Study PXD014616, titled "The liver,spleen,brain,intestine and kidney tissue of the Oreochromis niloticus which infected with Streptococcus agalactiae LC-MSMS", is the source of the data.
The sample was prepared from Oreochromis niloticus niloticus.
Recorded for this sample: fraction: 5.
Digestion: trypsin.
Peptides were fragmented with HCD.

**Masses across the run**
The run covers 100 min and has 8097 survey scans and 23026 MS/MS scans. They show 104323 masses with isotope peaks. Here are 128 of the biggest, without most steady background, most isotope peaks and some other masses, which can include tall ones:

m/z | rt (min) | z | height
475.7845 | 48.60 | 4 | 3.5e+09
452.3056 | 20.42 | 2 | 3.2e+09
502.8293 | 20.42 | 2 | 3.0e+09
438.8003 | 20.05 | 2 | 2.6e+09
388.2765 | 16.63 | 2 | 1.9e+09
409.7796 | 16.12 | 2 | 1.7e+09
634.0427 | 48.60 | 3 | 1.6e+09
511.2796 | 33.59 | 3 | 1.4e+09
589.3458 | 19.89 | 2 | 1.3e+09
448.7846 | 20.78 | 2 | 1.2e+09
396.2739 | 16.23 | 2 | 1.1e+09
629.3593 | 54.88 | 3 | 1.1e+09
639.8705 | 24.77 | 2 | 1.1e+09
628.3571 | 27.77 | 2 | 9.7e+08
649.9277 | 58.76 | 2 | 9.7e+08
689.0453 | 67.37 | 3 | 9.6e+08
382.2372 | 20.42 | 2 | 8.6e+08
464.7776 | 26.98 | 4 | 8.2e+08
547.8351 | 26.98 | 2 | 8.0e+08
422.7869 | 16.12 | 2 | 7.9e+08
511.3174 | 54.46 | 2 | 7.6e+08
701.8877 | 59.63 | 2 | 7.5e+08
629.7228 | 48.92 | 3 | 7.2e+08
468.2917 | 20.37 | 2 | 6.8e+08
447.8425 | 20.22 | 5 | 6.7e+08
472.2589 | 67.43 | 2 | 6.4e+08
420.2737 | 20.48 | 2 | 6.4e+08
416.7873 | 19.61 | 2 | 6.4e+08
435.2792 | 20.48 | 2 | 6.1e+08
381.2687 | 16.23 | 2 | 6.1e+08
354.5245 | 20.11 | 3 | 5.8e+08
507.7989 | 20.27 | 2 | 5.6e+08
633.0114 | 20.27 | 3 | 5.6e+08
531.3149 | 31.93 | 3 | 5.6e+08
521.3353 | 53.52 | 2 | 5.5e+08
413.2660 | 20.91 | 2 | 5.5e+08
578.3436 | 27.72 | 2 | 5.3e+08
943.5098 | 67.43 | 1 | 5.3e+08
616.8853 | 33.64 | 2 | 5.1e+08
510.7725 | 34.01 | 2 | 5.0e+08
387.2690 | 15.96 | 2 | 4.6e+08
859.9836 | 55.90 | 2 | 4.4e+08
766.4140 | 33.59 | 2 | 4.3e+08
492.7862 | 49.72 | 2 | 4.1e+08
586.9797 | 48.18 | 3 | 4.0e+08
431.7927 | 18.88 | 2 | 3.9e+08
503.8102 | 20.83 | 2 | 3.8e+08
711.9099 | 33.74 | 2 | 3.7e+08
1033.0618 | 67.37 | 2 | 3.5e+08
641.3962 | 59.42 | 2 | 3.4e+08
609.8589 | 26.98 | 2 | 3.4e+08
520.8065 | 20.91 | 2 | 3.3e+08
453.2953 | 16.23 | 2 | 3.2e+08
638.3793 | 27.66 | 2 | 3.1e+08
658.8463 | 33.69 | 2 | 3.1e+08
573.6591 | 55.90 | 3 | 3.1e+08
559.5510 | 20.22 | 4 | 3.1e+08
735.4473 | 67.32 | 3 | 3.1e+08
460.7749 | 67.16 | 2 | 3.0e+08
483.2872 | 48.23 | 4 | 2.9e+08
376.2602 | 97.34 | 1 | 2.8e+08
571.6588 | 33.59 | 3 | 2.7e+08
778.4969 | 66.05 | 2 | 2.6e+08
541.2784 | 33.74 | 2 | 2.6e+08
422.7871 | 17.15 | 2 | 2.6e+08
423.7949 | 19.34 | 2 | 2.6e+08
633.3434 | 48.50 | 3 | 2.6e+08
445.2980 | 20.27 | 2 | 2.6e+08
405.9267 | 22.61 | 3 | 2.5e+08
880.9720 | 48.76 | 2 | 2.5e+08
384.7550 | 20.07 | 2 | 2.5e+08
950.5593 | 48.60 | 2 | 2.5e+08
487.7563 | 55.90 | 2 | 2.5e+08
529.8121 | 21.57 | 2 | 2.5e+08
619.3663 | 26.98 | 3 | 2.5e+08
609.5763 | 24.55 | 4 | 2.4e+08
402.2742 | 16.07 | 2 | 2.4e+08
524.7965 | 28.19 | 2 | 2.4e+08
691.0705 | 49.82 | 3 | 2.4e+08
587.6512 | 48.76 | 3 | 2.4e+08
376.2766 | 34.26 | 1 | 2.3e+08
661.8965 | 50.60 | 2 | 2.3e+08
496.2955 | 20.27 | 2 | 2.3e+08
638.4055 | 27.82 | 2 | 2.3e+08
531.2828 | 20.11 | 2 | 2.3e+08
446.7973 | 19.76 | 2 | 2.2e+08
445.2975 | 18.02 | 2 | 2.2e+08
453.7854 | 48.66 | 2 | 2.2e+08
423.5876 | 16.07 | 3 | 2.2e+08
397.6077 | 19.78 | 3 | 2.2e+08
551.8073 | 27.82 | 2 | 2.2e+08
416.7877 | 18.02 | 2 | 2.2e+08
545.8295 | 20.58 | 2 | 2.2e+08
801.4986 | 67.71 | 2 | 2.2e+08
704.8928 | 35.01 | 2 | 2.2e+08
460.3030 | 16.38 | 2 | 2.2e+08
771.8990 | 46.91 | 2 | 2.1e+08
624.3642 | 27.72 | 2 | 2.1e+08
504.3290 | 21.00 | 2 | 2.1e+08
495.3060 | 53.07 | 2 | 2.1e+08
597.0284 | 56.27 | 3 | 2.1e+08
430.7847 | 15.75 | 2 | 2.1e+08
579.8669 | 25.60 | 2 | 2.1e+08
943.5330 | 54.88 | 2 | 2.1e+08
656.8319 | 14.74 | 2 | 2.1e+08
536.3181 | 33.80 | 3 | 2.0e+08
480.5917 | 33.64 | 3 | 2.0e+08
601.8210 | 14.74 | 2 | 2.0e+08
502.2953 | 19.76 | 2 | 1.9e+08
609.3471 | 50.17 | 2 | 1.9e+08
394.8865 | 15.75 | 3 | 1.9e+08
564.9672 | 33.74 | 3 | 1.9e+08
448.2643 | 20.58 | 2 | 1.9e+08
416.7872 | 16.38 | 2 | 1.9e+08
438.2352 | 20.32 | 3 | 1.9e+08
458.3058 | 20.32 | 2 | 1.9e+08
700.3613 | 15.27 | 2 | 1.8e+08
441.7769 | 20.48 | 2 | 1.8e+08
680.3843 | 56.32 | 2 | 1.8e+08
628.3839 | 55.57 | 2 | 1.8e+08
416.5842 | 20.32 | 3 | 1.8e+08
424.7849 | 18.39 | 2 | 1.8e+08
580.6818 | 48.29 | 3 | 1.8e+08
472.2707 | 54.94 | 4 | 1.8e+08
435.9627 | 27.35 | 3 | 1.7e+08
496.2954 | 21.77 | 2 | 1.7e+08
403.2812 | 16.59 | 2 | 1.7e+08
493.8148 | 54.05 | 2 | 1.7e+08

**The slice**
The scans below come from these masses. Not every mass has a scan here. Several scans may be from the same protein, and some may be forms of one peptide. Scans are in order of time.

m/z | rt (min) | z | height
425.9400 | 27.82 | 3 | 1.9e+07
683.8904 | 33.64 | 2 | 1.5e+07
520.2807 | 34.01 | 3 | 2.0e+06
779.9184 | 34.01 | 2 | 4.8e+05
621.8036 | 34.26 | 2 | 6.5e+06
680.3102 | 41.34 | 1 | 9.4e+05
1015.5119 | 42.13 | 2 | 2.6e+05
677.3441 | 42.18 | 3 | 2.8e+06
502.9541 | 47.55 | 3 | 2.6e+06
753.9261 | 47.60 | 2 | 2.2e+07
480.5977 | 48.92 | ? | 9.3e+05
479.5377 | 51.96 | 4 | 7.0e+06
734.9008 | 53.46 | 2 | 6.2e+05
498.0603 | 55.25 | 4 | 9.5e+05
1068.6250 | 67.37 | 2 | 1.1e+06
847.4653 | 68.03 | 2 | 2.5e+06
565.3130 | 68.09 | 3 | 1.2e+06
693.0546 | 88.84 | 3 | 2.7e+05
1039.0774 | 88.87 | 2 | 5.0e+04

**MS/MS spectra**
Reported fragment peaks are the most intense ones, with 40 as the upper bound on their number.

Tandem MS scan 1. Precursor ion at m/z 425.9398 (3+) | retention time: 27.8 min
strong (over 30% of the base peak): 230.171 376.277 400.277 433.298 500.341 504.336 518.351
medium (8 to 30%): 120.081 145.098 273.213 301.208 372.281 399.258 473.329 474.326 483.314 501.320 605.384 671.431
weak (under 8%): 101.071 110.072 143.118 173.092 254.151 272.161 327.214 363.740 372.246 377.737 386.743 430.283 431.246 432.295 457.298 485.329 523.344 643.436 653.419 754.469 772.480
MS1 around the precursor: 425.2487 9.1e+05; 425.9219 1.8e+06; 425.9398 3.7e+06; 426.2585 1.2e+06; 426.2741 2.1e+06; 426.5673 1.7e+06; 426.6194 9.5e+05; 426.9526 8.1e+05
Peak labels:
* 101.071 = imm(Q)
* 230.171 = tag ion
* 376.277 = y1
* 433.298 = y2
* 504.336 = y3
* 605.384 = y4
* 643.436 = a4
* 653.419 = b4-H2O
* 671.431 = b4
* 754.469 = b5-H2O
* 772.480 = b5
Best hit: (+229.16)-SQILTAGK(+229.16) - medium
Protein: Chemokine (C-C motif) receptor 10 (ccr10, A0A669DZ50), if the peptide is right

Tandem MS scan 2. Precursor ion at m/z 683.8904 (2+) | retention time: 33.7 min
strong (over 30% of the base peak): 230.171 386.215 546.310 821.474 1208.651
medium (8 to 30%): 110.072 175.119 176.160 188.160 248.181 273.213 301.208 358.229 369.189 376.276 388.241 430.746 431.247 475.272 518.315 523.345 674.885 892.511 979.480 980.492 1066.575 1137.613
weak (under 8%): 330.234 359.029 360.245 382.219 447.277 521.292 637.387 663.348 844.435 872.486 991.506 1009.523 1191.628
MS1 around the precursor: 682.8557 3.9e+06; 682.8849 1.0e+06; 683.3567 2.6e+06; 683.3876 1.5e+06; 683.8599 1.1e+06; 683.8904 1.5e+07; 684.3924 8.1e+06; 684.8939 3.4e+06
Peak labels:
* 230.171 = tag ion
* 273.213 = a1
* 301.208 = b1
* 360.245 = a2
* 376.276 = y1
* 388.241 = b2
* 447.277 = a3
* 475.272 = b3
* 518.315 = a4
* 523.345 = y2
* 546.310 = b4
* 637.387 = y3
* 674.885 = p-H2O^2
* 821.474 = y5
* 844.435 = b7
* 892.511 = y6
* 991.506 = b8
* 1066.575 = y8
Best hit: (+229.16)-ASSAPSNFK(+229.16) - high
Protein: C-1-tetrahydrofolate synthase, cytoplasmic (MTHFD1, A0A669EKZ6)

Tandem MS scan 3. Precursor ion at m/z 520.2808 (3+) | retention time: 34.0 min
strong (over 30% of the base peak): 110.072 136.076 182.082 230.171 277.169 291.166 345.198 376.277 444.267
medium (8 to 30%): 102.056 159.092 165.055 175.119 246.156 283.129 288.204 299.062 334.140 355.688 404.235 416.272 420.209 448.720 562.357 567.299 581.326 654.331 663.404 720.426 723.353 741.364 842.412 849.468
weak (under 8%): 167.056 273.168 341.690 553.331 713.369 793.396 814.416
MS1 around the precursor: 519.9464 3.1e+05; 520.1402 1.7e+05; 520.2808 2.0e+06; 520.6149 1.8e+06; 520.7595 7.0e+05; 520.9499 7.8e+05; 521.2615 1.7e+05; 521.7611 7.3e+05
Peak labels:
* 102.056 = imm(E)
* 110.072 = imm(H)
* 159.092 = imm(W)
* 230.171 = tag ion
* 273.168 = y2-NH3^2
* 291.166 = b3^2
* 345.198 = b1
* 355.688 = b4^2
* 376.277 = y1
* 416.272 = a2
* 420.209 = b5^2
* 444.267 = b2
* 448.720 = b6^2
* 553.331 = a3
* 562.357 = y2
* 581.326 = b3
* 663.404 = y3
* 720.426 = y4
* 849.468 = y5
Best hit: (+229.16)-DVHEEGTWK(+229.16) - high
Protein: C-type lectin domain family 4 member M (LOC109195856, A0A669DMF7)

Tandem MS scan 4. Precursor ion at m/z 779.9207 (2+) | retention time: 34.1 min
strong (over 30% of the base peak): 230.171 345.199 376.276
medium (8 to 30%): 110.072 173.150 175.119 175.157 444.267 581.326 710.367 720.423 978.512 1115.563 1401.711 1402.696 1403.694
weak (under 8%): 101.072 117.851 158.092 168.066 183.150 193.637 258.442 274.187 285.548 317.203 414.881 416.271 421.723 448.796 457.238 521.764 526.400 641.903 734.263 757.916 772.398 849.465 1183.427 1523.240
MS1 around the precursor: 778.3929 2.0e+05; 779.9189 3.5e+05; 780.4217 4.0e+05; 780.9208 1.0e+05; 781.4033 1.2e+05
The same neutral mass as scan 3, at another charge and at about the same time. Shared peaks include scan 3's b1, b2, b3, y1, y4 and y5.
Peak labels:
* 110.072 = imm(H)
* 230.171 = tag ion
* 317.203 = a1
* 345.199 = b1
* 376.276 = y1
* 416.271 = a2
* 444.267 = b2
* 581.326 = b3
* 710.367 = b4
* 720.423 = y4
* 849.465 = y5
* 978.512 = y6
* 1115.563 = y7
Best hit: (+229.16)-DVHEEGTWK(+229.16) - high
Protein: C-type lectin domain family 4 member M (LOC109195856, A0A669DMF7)

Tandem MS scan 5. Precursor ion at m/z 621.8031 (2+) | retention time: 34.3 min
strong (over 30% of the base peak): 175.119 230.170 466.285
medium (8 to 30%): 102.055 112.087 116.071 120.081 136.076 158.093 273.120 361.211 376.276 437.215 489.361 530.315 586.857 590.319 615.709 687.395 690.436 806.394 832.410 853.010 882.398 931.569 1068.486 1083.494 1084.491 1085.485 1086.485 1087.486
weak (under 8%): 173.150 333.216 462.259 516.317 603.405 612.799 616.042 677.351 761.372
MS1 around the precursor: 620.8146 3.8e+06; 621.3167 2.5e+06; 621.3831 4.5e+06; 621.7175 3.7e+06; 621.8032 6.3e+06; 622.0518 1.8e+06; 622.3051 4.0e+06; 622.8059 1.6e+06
Peak labels:
* 102.055 = imm(E)
* 112.087 = imm(R-NH3)
* 120.081 = imm(F)
* 158.093 = y1-NH3
* 175.119 = y1
* 230.170 = tag ion
* 273.120 = y2-NH3
* 333.216 = a1
* 361.211 = b1
* 437.215 = y3
* 462.259 = b2
* 590.319 = b3
* 612.799 = p-H2O^2
* 677.351 = b4
* 806.394 = b5
* 882.398 = y7
* 1068.486 = b7
Best hit: (+229.16)-MTQSEFDR - high
Protein: Endophilin-B1 (SH3GLB1, I3JAQ9)

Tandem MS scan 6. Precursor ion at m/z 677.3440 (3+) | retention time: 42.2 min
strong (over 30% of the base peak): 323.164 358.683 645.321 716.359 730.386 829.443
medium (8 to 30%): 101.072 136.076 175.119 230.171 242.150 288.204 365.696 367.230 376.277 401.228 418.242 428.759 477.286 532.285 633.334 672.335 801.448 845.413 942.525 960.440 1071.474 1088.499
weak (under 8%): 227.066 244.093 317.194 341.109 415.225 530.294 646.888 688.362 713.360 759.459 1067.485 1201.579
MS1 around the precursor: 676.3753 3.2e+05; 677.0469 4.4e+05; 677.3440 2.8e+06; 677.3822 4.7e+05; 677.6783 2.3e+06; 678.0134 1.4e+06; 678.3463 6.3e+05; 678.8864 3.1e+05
Peak labels:
* 101.072 = imm(Q)
* 136.076 = imm(Y)
* 175.119 = y1
* 230.171 = tag ion
* 242.150 = int(LQ)
* 244.093 = int(QD)
* 317.194 = y3
* 323.164 = b3^2
* 358.683 = b4^2
* 365.696 = y7^2
* 367.230 = b1
* 415.225 = b5^2
* 418.242 = y4
* 530.294 = b2
* 532.285 = y5
* 633.334 = y6
* 645.321 = b3
* 688.362 = a4
* 713.360 = y7-NH3
* 716.359 = b4
* 730.386 = y7
* 801.448 = a5
* 829.443 = b5
* 845.413 = y8
* 942.525 = b6
* 960.440 = y9
* 1071.474 = y10-NH3
* 1088.499 = y10
* 1201.579 = y11
Best hit: (+229.16)-HYDAILQDDPTNTAAR - high
Protein: ER membrane protein complex subunit 2 (EMC2, A0A669F752)

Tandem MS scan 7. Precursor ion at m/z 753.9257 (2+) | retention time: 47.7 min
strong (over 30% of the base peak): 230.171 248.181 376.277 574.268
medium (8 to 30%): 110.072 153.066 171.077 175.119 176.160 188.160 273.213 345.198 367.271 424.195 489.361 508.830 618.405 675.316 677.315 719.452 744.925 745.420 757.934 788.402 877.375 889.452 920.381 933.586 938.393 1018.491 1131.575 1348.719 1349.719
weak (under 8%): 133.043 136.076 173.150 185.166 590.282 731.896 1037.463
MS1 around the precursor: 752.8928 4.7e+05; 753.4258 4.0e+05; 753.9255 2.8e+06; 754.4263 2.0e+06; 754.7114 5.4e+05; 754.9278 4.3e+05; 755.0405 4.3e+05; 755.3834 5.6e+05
Peak labels:
* 230.171 = tag ion
* 345.198 = b1
* 376.277 = y1
* 489.361 = y2
* 574.268 = b3
* 618.405 = y3
* 675.316 = b4
* 719.452 = y4
* 744.925 = p-H2O^2
* 745.420 = p-NH3^2
* 788.402 = b5
* 889.452 = b6
* 933.586 = y6
* 1018.491 = b7
* 1131.575 = b8
Best hit: (+229.16)-DNDTLTEIK(+229.16) - high
Protein: a variant or close relative of Tropomodulin 1 (TMOD1, A0A669BH66)

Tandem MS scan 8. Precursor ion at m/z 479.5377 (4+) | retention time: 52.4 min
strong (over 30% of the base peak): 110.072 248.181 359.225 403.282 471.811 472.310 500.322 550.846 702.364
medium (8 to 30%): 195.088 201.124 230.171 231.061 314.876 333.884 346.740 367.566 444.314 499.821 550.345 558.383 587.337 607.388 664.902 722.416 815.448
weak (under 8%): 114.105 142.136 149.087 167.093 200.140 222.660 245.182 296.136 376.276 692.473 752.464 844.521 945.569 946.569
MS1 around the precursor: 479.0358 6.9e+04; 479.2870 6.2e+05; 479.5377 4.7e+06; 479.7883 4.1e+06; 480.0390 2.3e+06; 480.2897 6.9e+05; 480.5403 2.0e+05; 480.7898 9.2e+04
Peak labels: none
Best hit: unknown

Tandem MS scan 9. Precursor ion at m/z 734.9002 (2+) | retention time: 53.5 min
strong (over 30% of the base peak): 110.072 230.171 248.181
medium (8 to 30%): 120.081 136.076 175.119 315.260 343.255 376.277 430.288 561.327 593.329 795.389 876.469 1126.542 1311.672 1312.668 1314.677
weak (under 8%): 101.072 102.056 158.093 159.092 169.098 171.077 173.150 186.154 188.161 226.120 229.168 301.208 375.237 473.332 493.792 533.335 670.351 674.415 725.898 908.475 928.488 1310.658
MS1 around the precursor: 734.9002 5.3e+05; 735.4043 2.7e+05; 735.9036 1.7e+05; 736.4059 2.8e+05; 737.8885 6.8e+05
Peak labels:
* 230.171 = tag ion
* 315.260 = a1
* 343.255 = b1
* 376.277 = y1
* 430.288 = b2
* 533.335 = a3
* 561.327 = b3
* 593.329 = y3
* 674.415 = b4
* 725.898 = p-H2O^2
* 795.389 = y5
* 876.469 = b6
* 908.475 = y6
* 1126.542 = y8
Best hit: (+229.16)-LSMLSDGC(+57.02)K(+229.16) - low or (+229.16)-LSMISDGC(+57.02)K(+229.16) - low
Protein: C-type lectin domain family 4 member M (LOC109195856, A0A669DMF7)

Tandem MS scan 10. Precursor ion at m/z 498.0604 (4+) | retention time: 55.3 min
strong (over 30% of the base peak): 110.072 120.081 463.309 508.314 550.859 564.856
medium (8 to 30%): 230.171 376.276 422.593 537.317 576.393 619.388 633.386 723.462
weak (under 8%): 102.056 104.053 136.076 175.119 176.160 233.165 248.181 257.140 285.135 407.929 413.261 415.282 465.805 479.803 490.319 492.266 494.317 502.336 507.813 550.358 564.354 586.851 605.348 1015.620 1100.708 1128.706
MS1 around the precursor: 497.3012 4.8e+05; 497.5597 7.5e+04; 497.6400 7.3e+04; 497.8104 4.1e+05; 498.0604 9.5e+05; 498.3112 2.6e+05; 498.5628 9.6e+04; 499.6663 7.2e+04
Peak labels:
* 102.056 = imm(E)
* 110.072 = imm(H)
* 120.081 = imm(F)
* 230.171 = tag ion
* 257.140 = int(HF-CO)
* 285.135 = int(HF)
* 376.276 = y1
* 415.282 = b3^2
* 422.593 = b7^3
* 463.309 = y2
* 479.803 = b4^2
* 508.314 = b5^2
* 564.856 = b6^2
* 576.393 = y3
* 633.386 = b7^2
* 723.462 = y4
* 1015.620 = b5
* 1100.708 = a6
* 1128.706 = b6
Best hit: (+229.16)-LK(+229.16)EEGLHFISK(+229.16) isolated at M+1 - high
Protein: Alpha-aminoadipic semialdehyde synthase, mitochondrial (AASS, A0A669B2C6)

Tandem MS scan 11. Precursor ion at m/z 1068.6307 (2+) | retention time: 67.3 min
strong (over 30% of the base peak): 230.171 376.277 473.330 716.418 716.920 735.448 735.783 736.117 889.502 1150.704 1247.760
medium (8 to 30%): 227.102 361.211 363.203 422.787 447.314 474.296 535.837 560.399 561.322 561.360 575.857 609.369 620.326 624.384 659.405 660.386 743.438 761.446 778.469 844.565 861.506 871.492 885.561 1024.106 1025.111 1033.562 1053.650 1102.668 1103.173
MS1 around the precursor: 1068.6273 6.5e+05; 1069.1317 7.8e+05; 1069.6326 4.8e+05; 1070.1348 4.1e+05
Peak labels:
* 230.171 = tag ion
* 361.211 = b1
* 363.203 = int(PPPA)
* 376.277 = y1
* 447.314 = y2
* 474.296 = b2
* 560.399 = y3
* 575.857 = y9^2
* 624.384 = y10^2
* 743.438 = b5-H2O
* 761.446 = b5
* 861.506 = a6
* 871.492 = b6-H2O
* 885.561 = y6
* 889.502 = b6
* 1053.650 = y8
* 1150.704 = y9
* 1247.760 = y10
Best hit: (+229.16)-MLSVTQPPPAPEVIAK(+229.16) - high
Protein: FERM domain containing kindlin 3b (FERMT3, I3JCW0)

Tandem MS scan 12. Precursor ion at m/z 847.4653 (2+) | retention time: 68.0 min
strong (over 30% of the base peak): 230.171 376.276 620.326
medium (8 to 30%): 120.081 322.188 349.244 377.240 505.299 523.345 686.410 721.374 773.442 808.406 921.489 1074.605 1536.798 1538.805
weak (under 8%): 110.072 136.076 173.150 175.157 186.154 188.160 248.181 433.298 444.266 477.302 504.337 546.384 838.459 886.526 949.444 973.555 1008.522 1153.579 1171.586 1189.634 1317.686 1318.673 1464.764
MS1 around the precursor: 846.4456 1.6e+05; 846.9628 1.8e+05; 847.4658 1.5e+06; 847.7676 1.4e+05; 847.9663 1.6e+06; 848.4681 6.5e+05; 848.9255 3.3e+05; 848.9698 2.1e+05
Peak labels:
* 120.081 = imm(F)
* 136.076 = imm(Y)
* 230.171 = tag ion
* 349.244 = a1
* 376.276 = y1
* 377.240 = b1
* 477.302 = a2
* 505.299 = b2
* 523.345 = y2
* 620.326 = b3
* 686.410 = y3
* 721.374 = b4
* 773.442 = y4
* 808.406 = b5
* 838.459 = p-H2O^2
* 886.526 = y5
* 921.489 = b6
* 973.555 = y6
* 1008.522 = b7
* 1074.605 = y7
* 1153.579 = b8-H2O
* 1171.586 = b8
* 1189.634 = y8
* 1317.686 = y9
Best hit: (+229.16)-FQDTSISYFK(+229.16) - high
Protein: FERM domain containing kindlin 3b (FERMT3, I3JCW0)

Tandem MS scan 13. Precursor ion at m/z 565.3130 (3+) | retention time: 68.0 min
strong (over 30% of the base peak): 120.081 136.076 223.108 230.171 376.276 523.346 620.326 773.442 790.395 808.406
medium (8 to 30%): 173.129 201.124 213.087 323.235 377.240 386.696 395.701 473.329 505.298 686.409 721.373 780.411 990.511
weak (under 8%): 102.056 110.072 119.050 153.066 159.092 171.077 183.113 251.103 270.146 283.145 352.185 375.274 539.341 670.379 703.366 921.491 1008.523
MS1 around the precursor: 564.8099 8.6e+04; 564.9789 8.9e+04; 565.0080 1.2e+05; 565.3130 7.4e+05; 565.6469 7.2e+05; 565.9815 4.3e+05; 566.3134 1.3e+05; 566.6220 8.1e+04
Same neutral mass as scan 12, at another charge and at about the same time. The peaks in common include that scan's b4, b5, b6, b7, y1, y2, y3 and y4.
Peak labels:
* 120.081 = imm(F)
* 136.076 = imm(Y)
* 173.129 = int(SI-CO)
* 183.113 = int(SI-H2O)
* 201.124 = int(SI)
* 223.108 = int(SY-CO)
* 230.171 = tag ion
* 251.103 = int(SY)
* 376.276 = y1
* 377.240 = b1
* 505.298 = b2
* 523.346 = y2
* 620.326 = b3
* 686.409 = y3
* 703.366 = b4-H2O
* 721.373 = b4
* 773.442 = y4
* 780.411 = a5
* 790.395 = b5-H2O
* 808.406 = b5
* 921.491 = b6
* 990.511 = b7-H2O
* 1008.523 = b7
Best hit: (+229.16)-FQDTSISYFK(+229.16) - high
Protein: FERM domain containing kindlin 3b (FERMT3, I3JCW0)

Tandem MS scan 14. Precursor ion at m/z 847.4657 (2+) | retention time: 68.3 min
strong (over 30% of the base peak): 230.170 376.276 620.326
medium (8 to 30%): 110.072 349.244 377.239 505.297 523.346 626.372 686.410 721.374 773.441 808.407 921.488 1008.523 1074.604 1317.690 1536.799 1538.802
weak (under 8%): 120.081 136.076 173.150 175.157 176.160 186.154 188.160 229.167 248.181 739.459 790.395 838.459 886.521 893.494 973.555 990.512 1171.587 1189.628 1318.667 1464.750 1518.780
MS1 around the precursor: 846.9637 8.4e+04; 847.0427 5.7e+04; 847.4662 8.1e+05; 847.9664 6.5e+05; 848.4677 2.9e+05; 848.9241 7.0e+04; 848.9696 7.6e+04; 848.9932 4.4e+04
The same neutral mass as scan 13, in a different charge state and at about the same time. The peaks in common include that scan's b4, b5, b6, b7, y1, y2, y3 and y4.
Peak labels:
* 120.081 = imm(F)
* 136.076 = imm(Y)
* 230.170 = tag ion
* 349.244 = a1
* 376.276 = y1
* 377.239 = b1
* 505.297 = b2
* 523.346 = y2
* 620.326 = b3
* 686.410 = y3
* 721.374 = b4
* 773.441 = y4
* 790.395 = b5-H2O
* 808.407 = b5
* 838.459 = p-H2O^2
* 886.521 = y5
* 893.494 = a6
* 921.488 = b6
* 973.555 = y6
* 990.512 = b7-H2O
* 1008.523 = b7
* 1074.604 = y7
* 1171.587 = b8
* 1189.628 = y8
* 1317.690 = y9
* 1318.667 = b9
Best hit: (+229.16)-FQDTSISYFK(+229.16) - high
Protein: FERM domain containing kindlin 3b (FERMT3, I3JCW0)

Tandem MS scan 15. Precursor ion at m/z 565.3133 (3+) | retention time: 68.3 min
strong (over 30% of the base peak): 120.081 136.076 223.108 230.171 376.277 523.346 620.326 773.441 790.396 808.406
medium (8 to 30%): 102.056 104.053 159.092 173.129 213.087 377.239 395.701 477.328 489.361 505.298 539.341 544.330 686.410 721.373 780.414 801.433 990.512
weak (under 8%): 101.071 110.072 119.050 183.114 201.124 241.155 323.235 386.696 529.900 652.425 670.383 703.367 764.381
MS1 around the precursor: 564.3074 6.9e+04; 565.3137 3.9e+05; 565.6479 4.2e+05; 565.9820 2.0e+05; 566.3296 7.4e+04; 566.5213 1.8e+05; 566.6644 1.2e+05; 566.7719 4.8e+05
Same precursor as scan 13 and at about the same time. Recurring here: that scan's b2, b3, b4, b5, y1, y2, y3 and y4.
Peak labels:
* 101.071 = imm(Q)
* 120.081 = imm(F)
* 136.076 = imm(Y)
* 173.129 = int(SI-CO)
* 183.114 = int(SI-H2O)
* 201.124 = int(SI)
* 230.171 = tag ion
* 376.277 = y1
* 377.239 = b1
* 505.298 = b2
* 523.346 = y2
* 620.326 = b3
* 686.410 = y3
* 703.367 = b4-H2O
* 721.373 = b4
* 773.441 = y4
* 780.414 = a5
* 790.396 = b5-H2O
* 808.406 = b5
* 990.512 = b7-H2O
Best hit: (+229.16)-FQDTSISYFK(+229.16) - high
Protein: FERM domain containing kindlin 3b (FERMT3, I3JCW0)

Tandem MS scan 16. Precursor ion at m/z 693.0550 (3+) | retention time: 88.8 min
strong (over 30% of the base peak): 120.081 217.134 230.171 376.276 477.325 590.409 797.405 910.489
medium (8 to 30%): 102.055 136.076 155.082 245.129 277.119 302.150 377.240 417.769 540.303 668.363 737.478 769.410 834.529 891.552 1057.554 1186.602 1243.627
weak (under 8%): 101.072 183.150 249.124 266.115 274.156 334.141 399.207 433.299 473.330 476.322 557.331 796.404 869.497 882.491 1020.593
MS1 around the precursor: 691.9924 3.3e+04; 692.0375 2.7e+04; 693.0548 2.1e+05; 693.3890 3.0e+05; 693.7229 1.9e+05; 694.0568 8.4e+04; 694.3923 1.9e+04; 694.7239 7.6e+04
Peak labels:
* 101.072 = imm(Q)
* 102.055 = imm(E)
* 120.081 = imm(F)
* 136.076 = imm(Y)
* 155.082 = int(GP)
* 217.134 = int(PF-CO)
* 230.171 = tag ion
* 245.129 = int(PF)
* 249.124 = int(FE-CO)
* 277.119 = int(FE)
* 302.150 = int(GPF)
* 334.141 = int(FEG)
* 376.276 = y1
* 377.240 = b1
* 417.769 = y5^2
* 477.325 = y2
* 540.303 = b2
* 590.409 = y3
* 668.363 = b3
* 737.478 = y4
* 769.410 = a4
* 797.405 = b4
* 834.529 = y5
* 882.491 = a5
* 891.552 = y6
* 910.489 = b5
* 1020.593 = y7
* 1057.554 = b6
* 1186.602 = b7
* 1243.627 = b8
Best hit: (+229.16)-FYQEIFEGPFLTK(+229.16) - high
Protein: Cullin-2 (CUL2, I3J6W4)

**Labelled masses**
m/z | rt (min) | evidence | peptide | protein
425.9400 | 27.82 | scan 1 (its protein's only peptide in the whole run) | (+229.16)-SQILTAGK(+229.16) (uncertain) | ccr10, if the peptide is right (rests on one peptide)
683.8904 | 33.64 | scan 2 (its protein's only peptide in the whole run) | (+229.16)-ASSAPSNFK(+229.16) | MTHFD1 (rests on one peptide)
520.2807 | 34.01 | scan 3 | (+229.16)-DVHEEGTWK(+229.16) | C-type lectin domain family 4 member M (A0A669DMF7)
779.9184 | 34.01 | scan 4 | (+229.16)-DVHEEGTWK(+229.16) | C-type lectin domain family 4 member M (A0A669DMF7)
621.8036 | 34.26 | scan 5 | (+229.16)-MTQSEFDR | SH3GLB1
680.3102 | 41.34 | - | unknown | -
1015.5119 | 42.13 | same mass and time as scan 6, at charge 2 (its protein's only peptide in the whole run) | (+229.16)-HYDAILQDDPTNTAAR | EMC2 (rests on one peptide)
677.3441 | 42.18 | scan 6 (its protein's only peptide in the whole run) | (+229.16)-HYDAILQDDPTNTAAR | EMC2 (rests on one peptide)
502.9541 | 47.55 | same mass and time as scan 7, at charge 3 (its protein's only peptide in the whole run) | (+229.16)-DNDTLTEIK(+229.16) | a variant or close relative of TMOD1 (rests on one peptide)
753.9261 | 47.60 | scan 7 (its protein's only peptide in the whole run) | (+229.16)-DNDTLTEIK(+229.16) | a variant or close relative of TMOD1 (rests on one peptide)
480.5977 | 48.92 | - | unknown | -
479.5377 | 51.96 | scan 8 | unknown | -
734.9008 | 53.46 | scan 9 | (+229.16)-LSMLSDGC(+57.02)K(+229.16) (I or L uncertain) | C-type lectin domain family 4 member M (A0A669DMF7)
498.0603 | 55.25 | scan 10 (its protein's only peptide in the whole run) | (+229.16)-LK(+229.16)EEGLHFISK(+229.16) isolated at M+1 | AASS (rests on one peptide)
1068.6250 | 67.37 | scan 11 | (+229.16)-MLSVTQPPPAPEVIAK(+229.16) | FERMT3
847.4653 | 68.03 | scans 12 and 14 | (+229.16)-FQDTSISYFK(+229.16) | FERMT3
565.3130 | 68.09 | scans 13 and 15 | (+229.16)-FQDTSISYFK(+229.16) | FERMT3
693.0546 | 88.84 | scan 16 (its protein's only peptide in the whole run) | (+229.16)-FYQEIFEGPFLTK(+229.16) | CUL2 (rests on one peptide)
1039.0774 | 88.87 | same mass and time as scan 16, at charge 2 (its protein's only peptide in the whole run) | (+229.16)-FYQEIFEGPFLTK(+229.16) | CUL2 (rests on one peptide)

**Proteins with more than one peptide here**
- Scans 3, 4 and 9: 2 peptides of C-type lectin domain family 4 member M (LOC109195856, A0A669DMF7). These scans cover residues 152-160 and 276-284 of its 343 residues.
- Scans 11, 12, 13, 14 and 15: 2 peptides of FERM domain containing kindlin 3b (FERMT3, I3JCW0). These scans cover residues 186-201 and 364-373 of its 646 residues.